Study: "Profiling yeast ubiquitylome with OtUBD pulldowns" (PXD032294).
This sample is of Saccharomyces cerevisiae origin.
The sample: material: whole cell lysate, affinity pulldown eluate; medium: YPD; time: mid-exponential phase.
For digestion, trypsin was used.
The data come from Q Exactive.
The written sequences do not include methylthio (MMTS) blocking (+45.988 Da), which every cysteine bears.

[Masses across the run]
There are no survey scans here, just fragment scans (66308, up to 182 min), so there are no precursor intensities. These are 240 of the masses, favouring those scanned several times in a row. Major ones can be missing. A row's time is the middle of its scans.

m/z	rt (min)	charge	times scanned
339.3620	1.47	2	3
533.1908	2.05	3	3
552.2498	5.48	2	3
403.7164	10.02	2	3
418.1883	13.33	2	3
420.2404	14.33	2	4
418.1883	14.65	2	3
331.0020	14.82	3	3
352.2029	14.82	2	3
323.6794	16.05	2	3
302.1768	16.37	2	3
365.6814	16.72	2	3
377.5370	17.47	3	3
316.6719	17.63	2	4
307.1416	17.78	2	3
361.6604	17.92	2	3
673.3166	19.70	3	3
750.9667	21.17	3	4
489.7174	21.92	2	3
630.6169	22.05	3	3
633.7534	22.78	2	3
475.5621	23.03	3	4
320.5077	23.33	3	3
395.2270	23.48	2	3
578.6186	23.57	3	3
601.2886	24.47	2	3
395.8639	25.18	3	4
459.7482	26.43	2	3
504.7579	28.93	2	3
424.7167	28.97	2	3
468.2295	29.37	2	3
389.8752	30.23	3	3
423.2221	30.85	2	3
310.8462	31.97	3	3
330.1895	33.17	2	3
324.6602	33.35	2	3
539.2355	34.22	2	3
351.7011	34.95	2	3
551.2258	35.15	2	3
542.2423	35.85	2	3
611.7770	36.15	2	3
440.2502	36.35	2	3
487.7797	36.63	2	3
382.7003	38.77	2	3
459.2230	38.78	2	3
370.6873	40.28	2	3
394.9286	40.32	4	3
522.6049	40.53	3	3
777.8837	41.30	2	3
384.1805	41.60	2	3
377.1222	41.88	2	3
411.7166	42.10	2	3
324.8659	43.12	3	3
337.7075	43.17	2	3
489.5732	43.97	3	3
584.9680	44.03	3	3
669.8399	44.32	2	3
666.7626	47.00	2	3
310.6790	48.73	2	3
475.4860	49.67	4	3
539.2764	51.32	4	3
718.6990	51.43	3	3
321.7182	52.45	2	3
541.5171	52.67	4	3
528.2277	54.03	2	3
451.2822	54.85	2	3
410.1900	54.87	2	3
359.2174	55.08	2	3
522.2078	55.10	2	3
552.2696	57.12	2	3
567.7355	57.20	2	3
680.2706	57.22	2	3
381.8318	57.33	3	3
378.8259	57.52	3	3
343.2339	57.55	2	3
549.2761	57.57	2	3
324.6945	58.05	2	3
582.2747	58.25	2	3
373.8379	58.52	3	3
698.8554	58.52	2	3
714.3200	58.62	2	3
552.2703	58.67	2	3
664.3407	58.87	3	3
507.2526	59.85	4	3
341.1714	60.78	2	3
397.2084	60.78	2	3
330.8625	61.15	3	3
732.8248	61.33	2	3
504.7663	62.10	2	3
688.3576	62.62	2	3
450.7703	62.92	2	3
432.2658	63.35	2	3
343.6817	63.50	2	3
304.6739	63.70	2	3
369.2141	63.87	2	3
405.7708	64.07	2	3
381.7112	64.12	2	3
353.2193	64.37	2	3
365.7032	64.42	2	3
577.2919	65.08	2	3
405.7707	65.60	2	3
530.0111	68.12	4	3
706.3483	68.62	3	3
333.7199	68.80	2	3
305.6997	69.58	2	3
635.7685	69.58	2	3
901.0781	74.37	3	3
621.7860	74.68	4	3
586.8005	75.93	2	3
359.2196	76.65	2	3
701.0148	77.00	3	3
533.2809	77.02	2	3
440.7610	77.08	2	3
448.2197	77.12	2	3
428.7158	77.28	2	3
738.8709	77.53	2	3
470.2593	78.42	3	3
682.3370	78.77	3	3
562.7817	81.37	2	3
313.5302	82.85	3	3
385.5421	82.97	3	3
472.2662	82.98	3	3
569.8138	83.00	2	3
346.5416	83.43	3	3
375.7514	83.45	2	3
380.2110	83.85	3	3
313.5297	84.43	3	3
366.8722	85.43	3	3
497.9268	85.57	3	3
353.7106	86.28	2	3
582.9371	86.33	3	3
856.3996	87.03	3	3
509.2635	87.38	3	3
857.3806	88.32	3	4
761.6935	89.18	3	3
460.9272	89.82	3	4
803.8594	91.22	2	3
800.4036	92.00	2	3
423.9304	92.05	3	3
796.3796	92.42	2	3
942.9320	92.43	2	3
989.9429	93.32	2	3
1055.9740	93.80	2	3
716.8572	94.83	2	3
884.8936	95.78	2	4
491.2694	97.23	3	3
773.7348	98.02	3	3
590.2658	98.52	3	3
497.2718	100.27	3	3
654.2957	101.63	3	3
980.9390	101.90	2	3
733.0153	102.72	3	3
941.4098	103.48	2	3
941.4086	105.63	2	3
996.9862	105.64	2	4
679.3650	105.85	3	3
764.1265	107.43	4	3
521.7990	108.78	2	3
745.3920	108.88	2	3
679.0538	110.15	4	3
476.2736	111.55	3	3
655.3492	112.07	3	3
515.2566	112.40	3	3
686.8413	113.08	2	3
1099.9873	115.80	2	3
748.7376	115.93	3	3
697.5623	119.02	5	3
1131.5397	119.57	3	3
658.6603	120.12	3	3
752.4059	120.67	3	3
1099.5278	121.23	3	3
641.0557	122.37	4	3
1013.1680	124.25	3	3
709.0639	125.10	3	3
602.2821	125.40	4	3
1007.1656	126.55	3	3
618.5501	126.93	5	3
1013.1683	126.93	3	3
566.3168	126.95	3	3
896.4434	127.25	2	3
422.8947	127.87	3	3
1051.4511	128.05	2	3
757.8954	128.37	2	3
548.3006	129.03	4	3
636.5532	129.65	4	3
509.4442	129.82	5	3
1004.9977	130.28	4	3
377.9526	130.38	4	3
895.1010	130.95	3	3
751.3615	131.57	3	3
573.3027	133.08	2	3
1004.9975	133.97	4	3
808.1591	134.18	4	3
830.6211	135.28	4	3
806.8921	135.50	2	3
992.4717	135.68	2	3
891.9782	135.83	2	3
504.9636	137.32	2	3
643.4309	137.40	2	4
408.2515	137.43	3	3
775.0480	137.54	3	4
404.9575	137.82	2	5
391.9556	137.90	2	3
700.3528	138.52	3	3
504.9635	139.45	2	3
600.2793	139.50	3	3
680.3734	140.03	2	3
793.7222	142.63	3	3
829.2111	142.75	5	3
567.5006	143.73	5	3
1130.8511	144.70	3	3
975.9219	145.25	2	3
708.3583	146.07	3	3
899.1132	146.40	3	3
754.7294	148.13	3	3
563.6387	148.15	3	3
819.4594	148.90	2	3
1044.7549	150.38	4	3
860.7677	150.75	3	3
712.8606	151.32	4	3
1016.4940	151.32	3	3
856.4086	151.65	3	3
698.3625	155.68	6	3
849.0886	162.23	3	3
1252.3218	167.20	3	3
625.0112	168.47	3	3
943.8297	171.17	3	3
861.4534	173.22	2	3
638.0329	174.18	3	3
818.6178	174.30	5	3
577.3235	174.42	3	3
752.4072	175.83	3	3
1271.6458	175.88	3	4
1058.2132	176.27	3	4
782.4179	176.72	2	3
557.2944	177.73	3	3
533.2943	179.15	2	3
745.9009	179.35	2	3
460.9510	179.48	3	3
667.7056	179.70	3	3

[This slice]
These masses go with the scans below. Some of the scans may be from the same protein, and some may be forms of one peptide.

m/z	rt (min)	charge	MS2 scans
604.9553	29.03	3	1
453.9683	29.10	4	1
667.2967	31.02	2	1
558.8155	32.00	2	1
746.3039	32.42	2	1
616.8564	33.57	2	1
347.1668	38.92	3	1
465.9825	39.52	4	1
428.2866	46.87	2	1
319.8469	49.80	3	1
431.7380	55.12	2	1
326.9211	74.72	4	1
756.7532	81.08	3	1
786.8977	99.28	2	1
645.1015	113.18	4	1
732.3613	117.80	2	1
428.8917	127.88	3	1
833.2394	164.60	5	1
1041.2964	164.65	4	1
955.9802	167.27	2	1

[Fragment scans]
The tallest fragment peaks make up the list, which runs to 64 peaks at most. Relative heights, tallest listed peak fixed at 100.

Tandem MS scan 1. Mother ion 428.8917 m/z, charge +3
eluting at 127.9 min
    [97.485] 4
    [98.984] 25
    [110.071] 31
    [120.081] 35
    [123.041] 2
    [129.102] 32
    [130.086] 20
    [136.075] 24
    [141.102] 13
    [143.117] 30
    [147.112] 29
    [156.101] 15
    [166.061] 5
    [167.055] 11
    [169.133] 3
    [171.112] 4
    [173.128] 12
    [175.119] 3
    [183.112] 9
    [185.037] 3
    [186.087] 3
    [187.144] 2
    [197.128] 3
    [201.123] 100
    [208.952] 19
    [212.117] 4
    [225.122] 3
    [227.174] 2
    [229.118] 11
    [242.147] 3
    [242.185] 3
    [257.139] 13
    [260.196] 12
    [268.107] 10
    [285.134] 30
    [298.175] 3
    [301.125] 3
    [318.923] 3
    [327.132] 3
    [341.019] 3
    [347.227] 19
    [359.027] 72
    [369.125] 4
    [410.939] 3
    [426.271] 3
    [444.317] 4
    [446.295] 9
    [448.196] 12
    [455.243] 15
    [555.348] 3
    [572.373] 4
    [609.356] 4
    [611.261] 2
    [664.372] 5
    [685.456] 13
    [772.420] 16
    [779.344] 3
Peak annotations: 147.112 = y1 +K, 260.196 = y2 +L, 347.227 = y3 +S, 446.295 = y4 +V, 609.356 = y5 +Y, 772.420 = y6 +Y, 455.243 = y7(2+) +H, 229.118 = b2 +DI, 129.102 = y1-H2O, 130.086 = y1-NH3, 242.185 = y2-H2O, 201.123 = a2, 257.139 = internal FH-CO, 285.134 = internal FH, 301.125 = internal HY, 327.132 = internal YY, 448.196 = internal FHY, 611.261 = internal FHYY, 110.071 = imm(H), 120.081 = imm(F), 136.075 = imm(Y)
Top hit: DIFHYYVSLK, 99%
Protein: Protein SPA2 (SPA2, P23201)

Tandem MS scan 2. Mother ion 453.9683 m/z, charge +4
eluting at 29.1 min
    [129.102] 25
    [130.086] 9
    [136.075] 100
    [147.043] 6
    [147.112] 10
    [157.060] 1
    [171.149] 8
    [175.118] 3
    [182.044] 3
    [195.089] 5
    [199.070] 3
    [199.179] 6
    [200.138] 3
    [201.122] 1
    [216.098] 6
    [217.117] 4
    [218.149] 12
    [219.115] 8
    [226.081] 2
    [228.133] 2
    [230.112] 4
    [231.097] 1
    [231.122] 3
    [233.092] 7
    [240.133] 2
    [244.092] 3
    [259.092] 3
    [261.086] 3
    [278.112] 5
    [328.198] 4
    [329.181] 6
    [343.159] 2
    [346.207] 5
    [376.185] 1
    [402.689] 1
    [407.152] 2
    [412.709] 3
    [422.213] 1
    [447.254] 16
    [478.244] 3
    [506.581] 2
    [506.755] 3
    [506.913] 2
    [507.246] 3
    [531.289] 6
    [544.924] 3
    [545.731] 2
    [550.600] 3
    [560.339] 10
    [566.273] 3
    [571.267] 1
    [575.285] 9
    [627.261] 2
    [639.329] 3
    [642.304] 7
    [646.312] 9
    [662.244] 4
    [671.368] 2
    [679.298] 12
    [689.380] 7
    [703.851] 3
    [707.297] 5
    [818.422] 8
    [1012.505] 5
Peak annotations: 147.112 = y1 +K, 218.149 = y2 +A, 346.207 = y3 +Q, 447.254 = y4 +T, 560.339 = y5 +L, 689.380 = y6 +E, 818.422 = y7 +E, 478.244 = y8(2+) +H, 1012.505 = y9 +G, 506.755 = y9(2+), 575.285 = y10(2+) +H, 639.329 = y11(2+) +K, 703.851 = y12(2+) +E, 550.600 = y14(3+) +NE, 278.112 = b2 +YN, 407.152 = b3 +E, 627.261 = b10(2+), 129.102 = y1-H2O, 130.086 = y1-NH3, 200.138 = y2-H2O, 201.122 = y2-NH3, 328.198 = y3-H2O, 329.181 = y3-NH3, 671.368 = y6-H2O, 566.273 = y10-H2O(2+), 261.086 = b2-NH3, 195.089 = internal HG, 216.098 = internal NE-CO, 226.081 = internal NE-H2O, 230.112 = internal TQ, 231.097 = internal EE-CO, 244.092 = internal NE, 259.092 = internal EE, 136.075 = imm(Y)
Top hit: YNEEKHGHEELTQAK, 99%
Protein: Heat shock protein 104 (HSP104, P31539)

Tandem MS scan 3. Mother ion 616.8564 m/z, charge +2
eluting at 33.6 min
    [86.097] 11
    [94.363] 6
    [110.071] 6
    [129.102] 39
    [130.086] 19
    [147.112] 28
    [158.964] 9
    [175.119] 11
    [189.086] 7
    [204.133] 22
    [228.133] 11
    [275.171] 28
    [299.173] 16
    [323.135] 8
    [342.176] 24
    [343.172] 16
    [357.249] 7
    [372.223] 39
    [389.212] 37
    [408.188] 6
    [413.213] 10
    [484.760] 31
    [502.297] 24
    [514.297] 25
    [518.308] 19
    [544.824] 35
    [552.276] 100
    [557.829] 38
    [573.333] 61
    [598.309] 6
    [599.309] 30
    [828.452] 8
Peak annotations: none made
Top hit: unassigned

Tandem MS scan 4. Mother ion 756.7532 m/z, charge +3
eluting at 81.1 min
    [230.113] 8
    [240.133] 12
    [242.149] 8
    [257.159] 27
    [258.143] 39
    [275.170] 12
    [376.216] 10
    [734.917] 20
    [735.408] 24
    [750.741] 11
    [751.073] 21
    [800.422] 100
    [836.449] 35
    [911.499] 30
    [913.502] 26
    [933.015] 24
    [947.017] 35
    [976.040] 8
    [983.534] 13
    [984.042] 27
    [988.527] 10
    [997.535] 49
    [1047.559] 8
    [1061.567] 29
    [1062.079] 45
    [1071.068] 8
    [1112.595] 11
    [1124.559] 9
Peak annotations: none made
Top hit: unassigned

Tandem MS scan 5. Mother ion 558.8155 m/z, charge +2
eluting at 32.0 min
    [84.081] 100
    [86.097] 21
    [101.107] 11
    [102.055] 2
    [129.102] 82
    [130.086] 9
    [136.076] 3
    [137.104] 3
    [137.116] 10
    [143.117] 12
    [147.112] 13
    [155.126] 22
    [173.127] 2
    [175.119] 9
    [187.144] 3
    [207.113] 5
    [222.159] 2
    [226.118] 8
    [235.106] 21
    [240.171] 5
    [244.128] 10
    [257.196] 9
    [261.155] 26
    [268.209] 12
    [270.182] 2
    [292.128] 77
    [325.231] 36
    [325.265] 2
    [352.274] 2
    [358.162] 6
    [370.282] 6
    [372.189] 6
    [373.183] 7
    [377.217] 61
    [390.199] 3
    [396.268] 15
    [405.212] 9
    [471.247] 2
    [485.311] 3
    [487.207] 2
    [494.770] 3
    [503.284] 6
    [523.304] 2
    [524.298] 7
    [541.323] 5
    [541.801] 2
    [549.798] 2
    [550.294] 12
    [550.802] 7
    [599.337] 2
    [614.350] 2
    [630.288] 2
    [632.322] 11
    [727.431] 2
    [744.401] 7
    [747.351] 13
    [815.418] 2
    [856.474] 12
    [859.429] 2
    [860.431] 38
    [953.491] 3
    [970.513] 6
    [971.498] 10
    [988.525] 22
Peak annotations: 147.112 = y1 +K, 261.155 = y2 +N, 390.199 = y3 +E, 503.284 = y4 +L, 632.322 = y5 +E, 747.351 = y6 +D, 860.431 = y7 +L, 988.525 = y8 +K, 494.770 = y8(2+), 257.196 = b2 +KK, 370.282 = b3 +L, 485.311 = b4 +D, 614.350 = b5 +E, 727.431 = b6 +L, 856.474 = b7 +E, 970.513 = b8 +N, 129.102 = y1-H2O, 130.086 = y1-NH3, 244.128 = y2-NH3, 372.189 = y3-H2O, 971.498 = y8-NH3, 240.171 = b2-NH3, 352.274 = b3-H2O, 953.491 = b8-NH3, 101.107 = a1, 550.294 = precursor-NH3(2+), 358.162 = internal LDE, 84.081 = imm(K-NH3), 86.097 = imm(L/I), 102.055 = imm(E)
Top hit: KKLDELENK, 99%
Protein: Heat shock protein 104 (HSP104, P31539)

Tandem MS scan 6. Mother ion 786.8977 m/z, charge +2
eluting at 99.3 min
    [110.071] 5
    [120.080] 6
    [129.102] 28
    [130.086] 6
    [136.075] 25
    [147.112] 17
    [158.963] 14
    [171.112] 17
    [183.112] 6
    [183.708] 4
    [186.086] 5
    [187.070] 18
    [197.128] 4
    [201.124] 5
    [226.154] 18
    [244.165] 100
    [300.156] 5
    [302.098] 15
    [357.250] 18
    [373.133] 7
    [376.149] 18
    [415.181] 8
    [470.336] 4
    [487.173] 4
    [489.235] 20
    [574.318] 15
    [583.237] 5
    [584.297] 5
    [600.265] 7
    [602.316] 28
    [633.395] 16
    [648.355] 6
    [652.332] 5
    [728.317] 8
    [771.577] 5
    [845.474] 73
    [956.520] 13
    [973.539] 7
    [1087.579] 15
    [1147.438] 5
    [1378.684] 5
Peak annotations: 147.112 = y1 +K, 244.165 = y2 +P, 357.250 = y3 +L, 470.336 = y4 +L, 633.395 = y5 +Y, 845.474 = y7 +PD, 973.539 = y8 +Q, 1087.579 = y9 +N, 171.112 = b2 +IG, 300.156 = b3 +E, 415.181 = b4 +D, 600.265 = b6 +AN, 728.317 = b7 +Q, 129.102 = y1-H2O, 130.086 = y1-NH3, 226.154 = y2-H2O, 956.520 = y8-NH3, 583.237 = b6-NH3, 186.086 = internal AN, 187.070 = internal GE, 302.098 = internal GED, 373.133 = internal GEDA, 376.149 = internal PDY, 489.235 = internal PDYL, 602.316 = internal PDYLL, 136.075 = imm(Y)
Top hit: IGEDANQPDYLLPK, 99%
Protein: Protein SPA2 (SPA2, P23201)

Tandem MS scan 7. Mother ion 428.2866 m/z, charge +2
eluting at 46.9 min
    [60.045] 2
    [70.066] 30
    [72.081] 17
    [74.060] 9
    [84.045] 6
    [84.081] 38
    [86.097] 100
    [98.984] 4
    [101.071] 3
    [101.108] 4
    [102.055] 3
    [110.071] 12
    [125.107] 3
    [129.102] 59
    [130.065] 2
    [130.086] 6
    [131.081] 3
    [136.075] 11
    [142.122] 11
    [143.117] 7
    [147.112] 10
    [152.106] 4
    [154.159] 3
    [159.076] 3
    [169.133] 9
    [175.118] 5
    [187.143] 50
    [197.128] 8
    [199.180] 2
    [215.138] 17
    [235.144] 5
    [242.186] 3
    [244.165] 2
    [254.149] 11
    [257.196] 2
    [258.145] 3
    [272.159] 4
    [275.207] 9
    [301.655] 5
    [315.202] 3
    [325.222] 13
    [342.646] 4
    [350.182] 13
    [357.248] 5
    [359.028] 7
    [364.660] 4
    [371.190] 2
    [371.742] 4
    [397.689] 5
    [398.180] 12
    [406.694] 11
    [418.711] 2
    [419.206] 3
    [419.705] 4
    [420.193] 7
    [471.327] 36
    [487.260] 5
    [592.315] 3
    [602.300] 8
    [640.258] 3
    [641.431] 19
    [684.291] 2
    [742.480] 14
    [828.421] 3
Peak annotations: 147.112 = y1 +K, 275.207 = y2 +K, 471.327 = y4 +PV, 641.431 = y6 +GI, 742.480 = y7 +T, 371.742 = y7(2+), 215.138 = b2 +LT, 272.159 = b3 +G, 129.102 = y1-H2O, 130.086 = y1-NH3, 257.196 = y2-H2O, 357.248 = y3-NH3, 197.128 = b2-H2O, 254.149 = b3-H2O, 187.143 = a2, 244.165 = a3, 131.081 = internal TG-CO, 159.076 = internal TG, 325.222 = internal PVK, 70.066 = imm(P), 72.081 = imm(V), 74.060 = imm(T), 84.081 = imm(K-NH3), 86.097 = imm(L/I), 101.108 = imm(K)
Top hit: LTGIPVKK, 99%
Protein: Heat shock protein 104 (HSP104, P31539)

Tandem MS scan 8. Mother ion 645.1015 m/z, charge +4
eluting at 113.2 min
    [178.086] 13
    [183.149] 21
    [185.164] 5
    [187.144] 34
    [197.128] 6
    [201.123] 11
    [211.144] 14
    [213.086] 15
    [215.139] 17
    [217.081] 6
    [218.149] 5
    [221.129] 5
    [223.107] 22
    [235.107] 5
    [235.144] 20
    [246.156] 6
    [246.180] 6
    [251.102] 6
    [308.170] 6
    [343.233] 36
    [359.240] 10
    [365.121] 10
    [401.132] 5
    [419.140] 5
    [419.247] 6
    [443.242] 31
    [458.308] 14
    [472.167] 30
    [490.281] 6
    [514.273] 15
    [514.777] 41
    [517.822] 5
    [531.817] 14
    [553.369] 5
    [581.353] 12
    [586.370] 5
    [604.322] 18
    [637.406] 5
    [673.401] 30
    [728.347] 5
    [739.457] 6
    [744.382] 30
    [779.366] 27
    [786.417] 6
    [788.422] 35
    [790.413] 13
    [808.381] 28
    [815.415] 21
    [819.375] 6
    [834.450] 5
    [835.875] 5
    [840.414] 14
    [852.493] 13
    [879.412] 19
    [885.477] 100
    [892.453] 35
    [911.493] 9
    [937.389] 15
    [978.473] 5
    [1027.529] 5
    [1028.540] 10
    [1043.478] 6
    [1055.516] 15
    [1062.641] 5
Peak annotations: 246.156 = y2 +AR, 359.240 = y3 +L, 458.308 = y4 +V, 586.370 = y5 +Q, 673.401 = y6 +S, 788.422 = y7 +D, 885.477 = y8 +P, 443.242 = y8(2+), 852.493 = b8, 1062.641 = b10 +PI, 531.817 = b10(2+), 581.353 = b11(2+) +V, 790.413 = b15(2+), 419.140 = internal TDSD
Top hit: KEAKPALNPIVTDSDLPDSQVLAR, 90%
Protein: Protein SPA2 (SPA2, P23201)
Another precursor seems to contribute: GLHLNEDIYAGM[Oxidation]NAMLR (3+, m/z 645.31): 308.170 = b3, 419.247 = y3, 490.281 = y4, 604.322 = y5, 779.366 = b7, 808.381 = y7, 879.412 = y8, 892.453 = b8, 1055.516 = b9

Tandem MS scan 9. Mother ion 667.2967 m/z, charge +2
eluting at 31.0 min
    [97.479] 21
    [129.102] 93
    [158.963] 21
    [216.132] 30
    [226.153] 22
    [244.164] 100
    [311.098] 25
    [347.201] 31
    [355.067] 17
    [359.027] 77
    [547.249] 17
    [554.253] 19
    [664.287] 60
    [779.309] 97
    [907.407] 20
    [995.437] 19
Peak annotations: 347.201 = y3 +TAR, 664.287 = y6 +SDD, 779.309 = y7 +D, 907.407 = y8 +K, 547.249 = y10(2+) +VS
Top hit: [Gln->pyro-Glu]-QEVSKDSDDTAR, 90%
Protein: Protein SPA2 (SPA2, P23201)

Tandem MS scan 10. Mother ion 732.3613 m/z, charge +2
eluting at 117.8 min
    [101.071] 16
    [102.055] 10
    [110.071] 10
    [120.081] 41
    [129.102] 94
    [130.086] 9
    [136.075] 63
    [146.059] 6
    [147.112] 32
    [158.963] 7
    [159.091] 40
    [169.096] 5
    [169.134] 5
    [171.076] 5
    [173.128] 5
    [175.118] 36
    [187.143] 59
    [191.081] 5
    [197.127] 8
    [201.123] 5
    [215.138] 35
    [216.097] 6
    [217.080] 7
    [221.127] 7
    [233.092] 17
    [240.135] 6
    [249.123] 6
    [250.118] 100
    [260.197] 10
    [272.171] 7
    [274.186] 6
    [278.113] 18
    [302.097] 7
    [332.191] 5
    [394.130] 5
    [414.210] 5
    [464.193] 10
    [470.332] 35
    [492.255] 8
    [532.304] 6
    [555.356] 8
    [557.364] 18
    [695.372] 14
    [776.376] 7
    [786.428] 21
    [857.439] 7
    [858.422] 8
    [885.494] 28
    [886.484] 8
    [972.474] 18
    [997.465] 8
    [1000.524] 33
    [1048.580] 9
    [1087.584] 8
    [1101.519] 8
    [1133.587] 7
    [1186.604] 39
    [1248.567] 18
Peak annotations: 147.112 = y1 +K, 260.197 = y2 +I, 470.332 = y4 +PI, 557.364 = y5 +S, 786.428 = y7 +ND, 885.494 = y8 +V, 1000.524 = y9 +D, 1186.604 = y10 +W, 278.113 = b2 +NY, 464.193 = b3 +W, 129.102 = y1-H2O, 130.086 = y1-NH3, 492.255 = y9-NH3(2+), 250.118 = a2, 136.075 = imm(Y), 159.091 = imm(W)
Top hit: NYWDVNDSPIIK, 99%
Protein: Protein SPA2 (SPA2, P23201)

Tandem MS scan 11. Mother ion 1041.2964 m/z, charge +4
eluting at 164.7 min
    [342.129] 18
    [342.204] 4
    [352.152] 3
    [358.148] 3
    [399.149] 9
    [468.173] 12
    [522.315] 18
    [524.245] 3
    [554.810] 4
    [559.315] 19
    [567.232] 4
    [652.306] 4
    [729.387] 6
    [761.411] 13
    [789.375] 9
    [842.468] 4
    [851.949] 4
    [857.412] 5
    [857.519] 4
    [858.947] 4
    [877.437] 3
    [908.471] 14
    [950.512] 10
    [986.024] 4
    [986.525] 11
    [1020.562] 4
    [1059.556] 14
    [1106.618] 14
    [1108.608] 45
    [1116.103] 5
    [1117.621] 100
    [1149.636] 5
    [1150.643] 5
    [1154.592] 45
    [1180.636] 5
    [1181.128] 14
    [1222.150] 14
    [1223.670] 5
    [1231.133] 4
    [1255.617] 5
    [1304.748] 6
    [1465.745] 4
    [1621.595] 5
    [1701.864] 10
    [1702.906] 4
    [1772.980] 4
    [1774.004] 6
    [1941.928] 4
Peak annotations: 857.519 = y7, 1020.562 = y8 +Y, 1117.621 = y9 +P, 559.315 = y9(2+), 1701.864 = y15, 524.245 = b5, 652.306 = b6 +Q, 789.375 = b7 +H, 1255.617 = b11, 1465.745 = b13 +PI, 950.512 = b17(2+), 986.024 = b18(2+) +A, 1059.556 = b19(2+) +F, 1116.103 = b20(2+) +I, 1180.636 = b21(2+) +E, 1231.133 = b22(2+) +T, 729.387 = y13-H2O(2+), 1222.150 = b22-H2O(2+), 342.129 = internal PED, 399.149 = internal PEDG
Top hit: LASDHQHPQLQPIHILAAFIETPEDGSVPYLQNLIEK, 90%
Protein: Heat shock protein 104 (HSP104, P31539)

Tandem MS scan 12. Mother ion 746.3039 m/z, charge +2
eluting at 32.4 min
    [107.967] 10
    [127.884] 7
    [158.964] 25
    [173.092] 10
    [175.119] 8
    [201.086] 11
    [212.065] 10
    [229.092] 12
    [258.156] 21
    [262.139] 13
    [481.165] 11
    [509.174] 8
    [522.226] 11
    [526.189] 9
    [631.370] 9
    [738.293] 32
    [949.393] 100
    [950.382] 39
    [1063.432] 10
Peak annotations: 262.139 = y2 +DK, 522.226 = y4 +ME, 738.293 = y6 +SE, 949.393 = y8 +PN, 1063.432 = y9 +N, 201.086 = b2 +AE, 526.189 = b5-NH3, 173.092 = a2, 229.092 = internal NN
Top hit: AENNNPNSEMEDK, 99%
Protein: Protein SPA2 (SPA2, P23201)

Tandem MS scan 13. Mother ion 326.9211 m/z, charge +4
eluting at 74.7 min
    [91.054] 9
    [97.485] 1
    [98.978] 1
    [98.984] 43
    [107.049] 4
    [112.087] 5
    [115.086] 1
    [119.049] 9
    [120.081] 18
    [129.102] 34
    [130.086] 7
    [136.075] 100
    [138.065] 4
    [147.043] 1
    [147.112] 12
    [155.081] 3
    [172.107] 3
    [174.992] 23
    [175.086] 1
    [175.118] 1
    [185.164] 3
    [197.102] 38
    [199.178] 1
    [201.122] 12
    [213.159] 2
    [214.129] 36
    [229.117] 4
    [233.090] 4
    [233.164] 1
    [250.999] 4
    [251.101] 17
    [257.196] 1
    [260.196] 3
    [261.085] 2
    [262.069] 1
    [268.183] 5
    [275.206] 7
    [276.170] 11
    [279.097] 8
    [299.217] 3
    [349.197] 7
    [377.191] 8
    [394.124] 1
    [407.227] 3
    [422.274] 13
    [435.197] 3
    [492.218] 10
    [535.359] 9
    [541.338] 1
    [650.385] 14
Peak annotations: 147.112 = y1 +K, 275.206 = y2 +K, 422.274 = y3 +F, 535.359 = y4 +L, 268.183 = y4(2+), 650.385 = y5 +D, 407.227 = y6(2+) +Y, 214.129 = b2 +GR, 377.191 = b3 +Y, 492.218 = b4 +D, 129.102 = y1-H2O, 130.086 = y1-NH3, 257.196 = y2-H2O, 197.102 = b2-NH3, 349.197 = a3, 201.122 = internal DL-CO, 229.117 = internal DL, 251.101 = internal YD-CO, 276.170 = internal FK, 279.097 = internal YD, 394.124 = internal DYD, 435.197 = internal RYD, 112.087 = imm(R-NH3), 120.081 = imm(F), 136.075 = imm(Y)
Top hit: GRYDYDLFKK, 99%
Protein: Heat shock protein 104 (HSP104, P31539)

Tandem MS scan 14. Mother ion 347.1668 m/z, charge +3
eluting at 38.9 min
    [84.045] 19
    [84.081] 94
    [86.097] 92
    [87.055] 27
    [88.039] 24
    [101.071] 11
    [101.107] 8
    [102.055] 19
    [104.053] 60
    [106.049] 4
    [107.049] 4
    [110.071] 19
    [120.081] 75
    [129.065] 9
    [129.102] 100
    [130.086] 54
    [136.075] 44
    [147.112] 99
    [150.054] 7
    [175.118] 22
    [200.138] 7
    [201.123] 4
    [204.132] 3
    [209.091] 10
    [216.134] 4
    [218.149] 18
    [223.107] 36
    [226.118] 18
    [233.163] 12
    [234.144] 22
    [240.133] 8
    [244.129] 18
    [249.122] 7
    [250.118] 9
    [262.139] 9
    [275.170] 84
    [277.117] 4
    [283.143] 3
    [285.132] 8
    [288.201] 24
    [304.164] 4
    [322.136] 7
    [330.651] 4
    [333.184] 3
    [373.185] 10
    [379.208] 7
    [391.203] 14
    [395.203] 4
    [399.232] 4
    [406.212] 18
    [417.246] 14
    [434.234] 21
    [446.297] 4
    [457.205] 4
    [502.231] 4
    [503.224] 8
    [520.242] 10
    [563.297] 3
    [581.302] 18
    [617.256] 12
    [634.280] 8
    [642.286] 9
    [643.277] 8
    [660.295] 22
Peak annotations: 147.112 = y1 +K, 218.149 = y2 +A, 275.170 = y3 +G, 406.212 = y4 +M, 244.129 = b2 +DK, 391.203 = b3 +F, 520.242 = b4 +E, 634.280 = b5 +N, 129.102 = y1-H2O, 130.086 = y1-NH3, 200.138 = y2-H2O, 201.123 = y2-NH3, 503.224 = y5-NH3, 226.118 = b2-H2O, 373.185 = b3-H2O, 502.231 = b4-H2O, 617.256 = b5-NH3, 88.039 = a1, 216.134 = a2, 101.071 = internal GA-CO, 129.065 = internal GA, 249.122 = internal FE-CO, 277.117 = internal FE, 84.045 = imm(E-H2O), 84.081 = imm(K-NH3), 87.055 = imm(N), 101.107 = imm(K), 102.055 = imm(E), 104.053 = imm(M), 120.081 = imm(F)
Top hit: DKFENMGAK, 99%
Protein: Heat shock protein 60, mitochondrial (HSP60, P19882)

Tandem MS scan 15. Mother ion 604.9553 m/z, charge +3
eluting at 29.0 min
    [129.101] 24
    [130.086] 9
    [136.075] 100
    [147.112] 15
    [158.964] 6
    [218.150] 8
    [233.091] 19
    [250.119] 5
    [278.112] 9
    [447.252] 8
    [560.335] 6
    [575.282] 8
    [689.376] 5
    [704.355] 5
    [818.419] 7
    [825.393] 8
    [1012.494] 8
Same neutral mass as scan 2, in a different charge state and at about the same time. Recurring here: that scan's y1, y2, y4, y5, y6, y7, y9 and y10(2+).
Peak annotations: 147.112 = y1 +K, 218.150 = y2 +A, 447.252 = y4 +TQ, 560.335 = y5 +L, 689.376 = y6 +E, 818.419 = y7 +E, 1012.494 = y9 +GH, 575.282 = y10(2+) +H, 825.393 = y14(2+), 278.112 = b2 +YN, 129.101 = y1-H2O, 130.086 = y1-NH3, 250.119 = a2, 136.075 = imm(Y)
Top hit: YNEEKHGHEELTQAK, 99%
Protein: Heat shock protein 104 (HSP104, P31539)

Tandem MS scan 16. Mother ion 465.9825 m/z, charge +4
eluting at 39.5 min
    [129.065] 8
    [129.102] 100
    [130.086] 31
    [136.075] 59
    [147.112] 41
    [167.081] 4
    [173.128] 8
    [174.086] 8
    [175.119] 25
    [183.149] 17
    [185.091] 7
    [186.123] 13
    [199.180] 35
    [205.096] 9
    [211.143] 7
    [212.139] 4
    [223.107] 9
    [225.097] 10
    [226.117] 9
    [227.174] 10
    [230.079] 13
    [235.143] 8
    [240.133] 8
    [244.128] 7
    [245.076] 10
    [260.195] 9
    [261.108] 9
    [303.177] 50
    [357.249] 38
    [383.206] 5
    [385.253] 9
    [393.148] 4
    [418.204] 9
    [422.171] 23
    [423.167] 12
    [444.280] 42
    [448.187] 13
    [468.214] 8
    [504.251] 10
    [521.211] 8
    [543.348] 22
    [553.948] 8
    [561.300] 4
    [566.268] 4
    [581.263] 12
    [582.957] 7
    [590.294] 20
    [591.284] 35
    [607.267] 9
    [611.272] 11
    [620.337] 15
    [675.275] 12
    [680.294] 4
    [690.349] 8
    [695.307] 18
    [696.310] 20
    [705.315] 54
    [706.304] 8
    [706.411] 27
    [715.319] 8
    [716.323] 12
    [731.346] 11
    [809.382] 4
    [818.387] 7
Peak annotations: 147.112 = y1 +K, 260.195 = y2 +I, 357.249 = y3 +P, 444.280 = y4 +S, 543.348 = y5 +V, 706.411 = y6 +Y, 553.948 = y14(3+), 582.957 = y15(3+) +S, 129.102 = y1-H2O, 130.086 = y1-NH3, 174.086 = a2, 136.075 = imm(Y)
Top hit: NSSHKEDNDKYVSPIK, 99%
Protein: Protein SPA2 (SPA2, P23201)

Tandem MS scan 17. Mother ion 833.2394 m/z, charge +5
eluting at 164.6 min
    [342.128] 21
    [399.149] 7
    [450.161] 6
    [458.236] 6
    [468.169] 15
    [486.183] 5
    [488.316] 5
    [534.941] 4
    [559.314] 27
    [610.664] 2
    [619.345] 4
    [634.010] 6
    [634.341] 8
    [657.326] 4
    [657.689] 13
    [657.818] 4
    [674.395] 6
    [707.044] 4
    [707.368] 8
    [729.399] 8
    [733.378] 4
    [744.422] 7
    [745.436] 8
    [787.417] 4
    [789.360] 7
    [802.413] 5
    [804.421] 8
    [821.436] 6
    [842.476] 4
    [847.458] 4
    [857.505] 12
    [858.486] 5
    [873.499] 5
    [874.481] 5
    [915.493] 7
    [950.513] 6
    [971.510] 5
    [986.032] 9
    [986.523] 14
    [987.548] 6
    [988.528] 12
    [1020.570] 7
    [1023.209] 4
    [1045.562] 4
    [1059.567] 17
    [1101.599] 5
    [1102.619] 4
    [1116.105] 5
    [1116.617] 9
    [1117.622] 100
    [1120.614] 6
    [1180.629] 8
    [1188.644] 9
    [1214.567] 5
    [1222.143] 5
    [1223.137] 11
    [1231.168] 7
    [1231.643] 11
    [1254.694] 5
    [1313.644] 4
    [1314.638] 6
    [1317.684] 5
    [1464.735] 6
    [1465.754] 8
The same neutral mass as scan 11, in a different charge state and at about the same time. Shared peaks include that scan's b18(2+), b19(2+), b20(2+), b21(2+), y7, y8, y9 and y9(2+).
Peak annotations: 744.422 = y6, 857.505 = y7 +L, 1020.570 = y8 +Y, 1117.622 = y9 +P, 559.314 = y9(2+), 789.360 = b7, 1465.754 = b13, 733.378 = b13(2+), 534.941 = b14(3+) +H, 950.513 = b17(2+) +ILA, 634.010 = b17(3+), 986.032 = b18(2+) +A, 657.689 = b18(3+), 1059.567 = b19(2+) +F, 1116.105 = b20(2+) +I, 1180.629 = b21(2+) +E, 787.417 = b21(3+), 1222.143 = b22-H2O(2+), 1464.735 = b27-H2O(2+), 342.128 = internal PED, 399.149 = internal PEDG, 486.183 = internal PEDGS, 634.341 = b17(3+) 13C
Top hit: LASDHQHPQLQPIHILAAFIETPEDGSVPYLQNLIEK, 90%
Protein: Heat shock protein 104 (HSP104, P31539)

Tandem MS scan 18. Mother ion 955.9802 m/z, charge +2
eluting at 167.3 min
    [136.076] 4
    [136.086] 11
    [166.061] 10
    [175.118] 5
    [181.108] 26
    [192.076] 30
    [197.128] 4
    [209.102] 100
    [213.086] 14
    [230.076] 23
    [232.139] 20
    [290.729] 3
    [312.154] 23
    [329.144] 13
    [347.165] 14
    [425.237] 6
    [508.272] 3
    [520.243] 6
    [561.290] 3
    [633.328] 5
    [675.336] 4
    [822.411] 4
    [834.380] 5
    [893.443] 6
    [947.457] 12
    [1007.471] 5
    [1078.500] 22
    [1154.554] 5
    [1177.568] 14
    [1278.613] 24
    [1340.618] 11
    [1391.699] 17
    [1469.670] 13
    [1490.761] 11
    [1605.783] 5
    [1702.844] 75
Peak annotations: 175.118 = y1 +R, 232.139 = y2 +G, 347.165 = y3 +D, 834.380 = y7, 947.457 = y8 +L, 1078.500 = y9 +M, 1177.568 = y10 +V, 1278.613 = y11 +T, 1391.699 = y12 +L, 1490.761 = y13 +V, 1605.783 = y14 +D, 1702.844 = y15 +P, 209.102 = b2 +AH, 520.243 = b5 +PDV, 633.328 = b6 +L, 181.108 = a2, 213.086 = internal PD, 312.154 = internal PDV, 425.237 = internal PDVL
Top hit: AHPDVLTVMLQMLDDGR, 99%
Protein: Heat shock protein 104 (HSP104, P31539)

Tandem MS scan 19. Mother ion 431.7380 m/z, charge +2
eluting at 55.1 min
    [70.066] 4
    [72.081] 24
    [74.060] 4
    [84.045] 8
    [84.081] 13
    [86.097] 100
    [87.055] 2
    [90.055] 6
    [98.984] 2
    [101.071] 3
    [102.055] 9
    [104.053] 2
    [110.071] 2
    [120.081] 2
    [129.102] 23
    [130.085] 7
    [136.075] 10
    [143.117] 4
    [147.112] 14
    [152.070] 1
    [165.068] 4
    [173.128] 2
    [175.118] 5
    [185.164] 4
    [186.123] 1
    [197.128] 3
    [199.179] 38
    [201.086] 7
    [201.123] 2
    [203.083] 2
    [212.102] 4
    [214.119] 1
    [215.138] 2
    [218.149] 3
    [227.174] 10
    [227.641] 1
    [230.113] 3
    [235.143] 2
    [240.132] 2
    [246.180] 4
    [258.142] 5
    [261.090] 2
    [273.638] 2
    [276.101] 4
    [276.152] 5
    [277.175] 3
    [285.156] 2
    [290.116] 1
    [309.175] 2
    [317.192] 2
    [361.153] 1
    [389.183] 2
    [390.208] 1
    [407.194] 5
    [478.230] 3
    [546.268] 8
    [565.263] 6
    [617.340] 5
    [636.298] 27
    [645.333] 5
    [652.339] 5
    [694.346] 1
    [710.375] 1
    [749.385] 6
Peak annotations: 147.112 = y1 +K, 276.152 = y2 +E, 407.194 = y3 +M, 478.230 = y4 +A, 565.263 = y5 +S, 636.298 = y6 +A, 749.385 = y7 +L, 227.174 = b2 +LL, 129.102 = y1-H2O, 130.085 = y1-NH3, 258.142 = y2-H2O, 389.183 = y3-H2O, 199.179 = a2, 203.083 = internal AM, 212.102 = internal ASA-H2O, 230.113 = internal ASA, 261.090 = internal ME, 290.116 = internal SAM, 361.153 = internal ASAM, 84.045 = imm(E-H2O), 84.081 = imm(K-NH3), 86.097 = imm(L/I), 102.055 = imm(E), 104.053 = imm(M)
Top hit: LLASAMEK, 99%
Protein: Heat shock protein 60, mitochondrial (HSP60, P19882)

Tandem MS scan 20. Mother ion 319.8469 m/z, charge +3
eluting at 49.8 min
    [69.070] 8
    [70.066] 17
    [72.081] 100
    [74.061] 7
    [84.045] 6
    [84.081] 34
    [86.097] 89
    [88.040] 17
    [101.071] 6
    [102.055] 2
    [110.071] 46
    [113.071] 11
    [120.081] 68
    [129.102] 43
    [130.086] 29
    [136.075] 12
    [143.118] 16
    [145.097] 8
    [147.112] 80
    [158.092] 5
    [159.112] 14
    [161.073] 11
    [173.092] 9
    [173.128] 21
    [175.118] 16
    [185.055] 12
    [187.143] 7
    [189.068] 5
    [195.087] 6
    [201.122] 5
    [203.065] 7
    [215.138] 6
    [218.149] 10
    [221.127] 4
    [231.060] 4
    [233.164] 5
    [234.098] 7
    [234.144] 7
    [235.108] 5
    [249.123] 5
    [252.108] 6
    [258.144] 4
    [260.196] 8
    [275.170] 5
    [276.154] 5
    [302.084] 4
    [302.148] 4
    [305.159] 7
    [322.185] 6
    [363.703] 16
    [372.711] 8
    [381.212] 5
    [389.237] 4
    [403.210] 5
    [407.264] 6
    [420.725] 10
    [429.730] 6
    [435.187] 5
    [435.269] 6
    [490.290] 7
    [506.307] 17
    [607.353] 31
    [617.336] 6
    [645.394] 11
Peak annotations: 175.118 = y1 +R, 322.185 = y2 +F, 435.269 = y3 +I, 506.307 = y4 +A, 607.353 = y5 +T, 372.711 = y6(2+) +H, 429.730 = y8(2+) +GG, 158.092 = y1-NH3, 305.159 = y2-NH3, 363.703 = y6-H2O(2+), 420.725 = y8-H2O(2+), 129.102 = a2, 145.097 = internal TA-CO, 173.092 = internal TA, 195.087 = internal GH, 252.108 = internal GGH, 72.081 = imm(V), 74.061 = imm(T), 86.097 = imm(L/I), 110.071 = imm(H), 120.081 = imm(F)
Top hit: VGGHTAIFR, 99%
Protein: Inositol hexakisphosphate kinase 1 (KCS1, Q12494)

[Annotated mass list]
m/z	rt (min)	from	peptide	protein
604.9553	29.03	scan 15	YNEEKHGHEELTQAK	HSP104
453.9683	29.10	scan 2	YNEEKHGHEELTQAK	HSP104
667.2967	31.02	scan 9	[Gln->pyro-Glu]-QEVSKDSDDTAR	SPA2
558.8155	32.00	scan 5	KKLDELENK	HSP104
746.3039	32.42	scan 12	AENNNPNSEMEDK	SPA2
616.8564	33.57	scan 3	unassigned	-
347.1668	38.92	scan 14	DKFENMGAK	HSP60
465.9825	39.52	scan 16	NSSHKEDNDKYVSPIK	SPA2
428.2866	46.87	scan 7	LTGIPVKK	HSP104
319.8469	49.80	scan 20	VGGHTAIFR	KCS1
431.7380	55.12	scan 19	LLASAMEK	HSP60
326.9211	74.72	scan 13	GRYDYDLFKK	HSP104
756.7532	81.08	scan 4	unassigned	-
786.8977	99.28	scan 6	IGEDANQPDYLLPK	SPA2
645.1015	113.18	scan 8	KEAKPALNPIVTDSDLPDSQVLAR	SPA2
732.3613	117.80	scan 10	NYWDVNDSPIIK	SPA2
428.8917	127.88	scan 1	DIFHYYVSLK	SPA2
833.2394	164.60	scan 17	LASDHQHPQLQPIHILAAFIETPEDGSVPYLQNLIEK	HSP104
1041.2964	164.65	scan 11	LASDHQHPQLQPIHILAAFIETPEDGSVPYLQNLIEK	HSP104
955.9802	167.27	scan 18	AHPDVLTVMLQMLDDGR	HSP104

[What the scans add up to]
- Scans 1, 6, 8, 9, 10, 12 and 16: 7 peptides of Protein SPA2 (SPA2, P23201). These scans cover residues 14-23, 71-84, 139-150, 209-232, 247-258, 280-292 and 634-649 of its 1466 residues.
- Scans 2, 5, 7, 11, 13, 15, 17 and 18: 6 peptides of Heat shock protein 104 (HSP104, P31539). These scans cover residues 21-67, 466-489, 553-560 and 691-707 of its 908 residues.
- Scans 14 and 19: 2 peptides of Heat shock protein 60, mitochondrial (HSP60, P19882). These scans cover residues 85-93 and 182-189 of its 572 residues.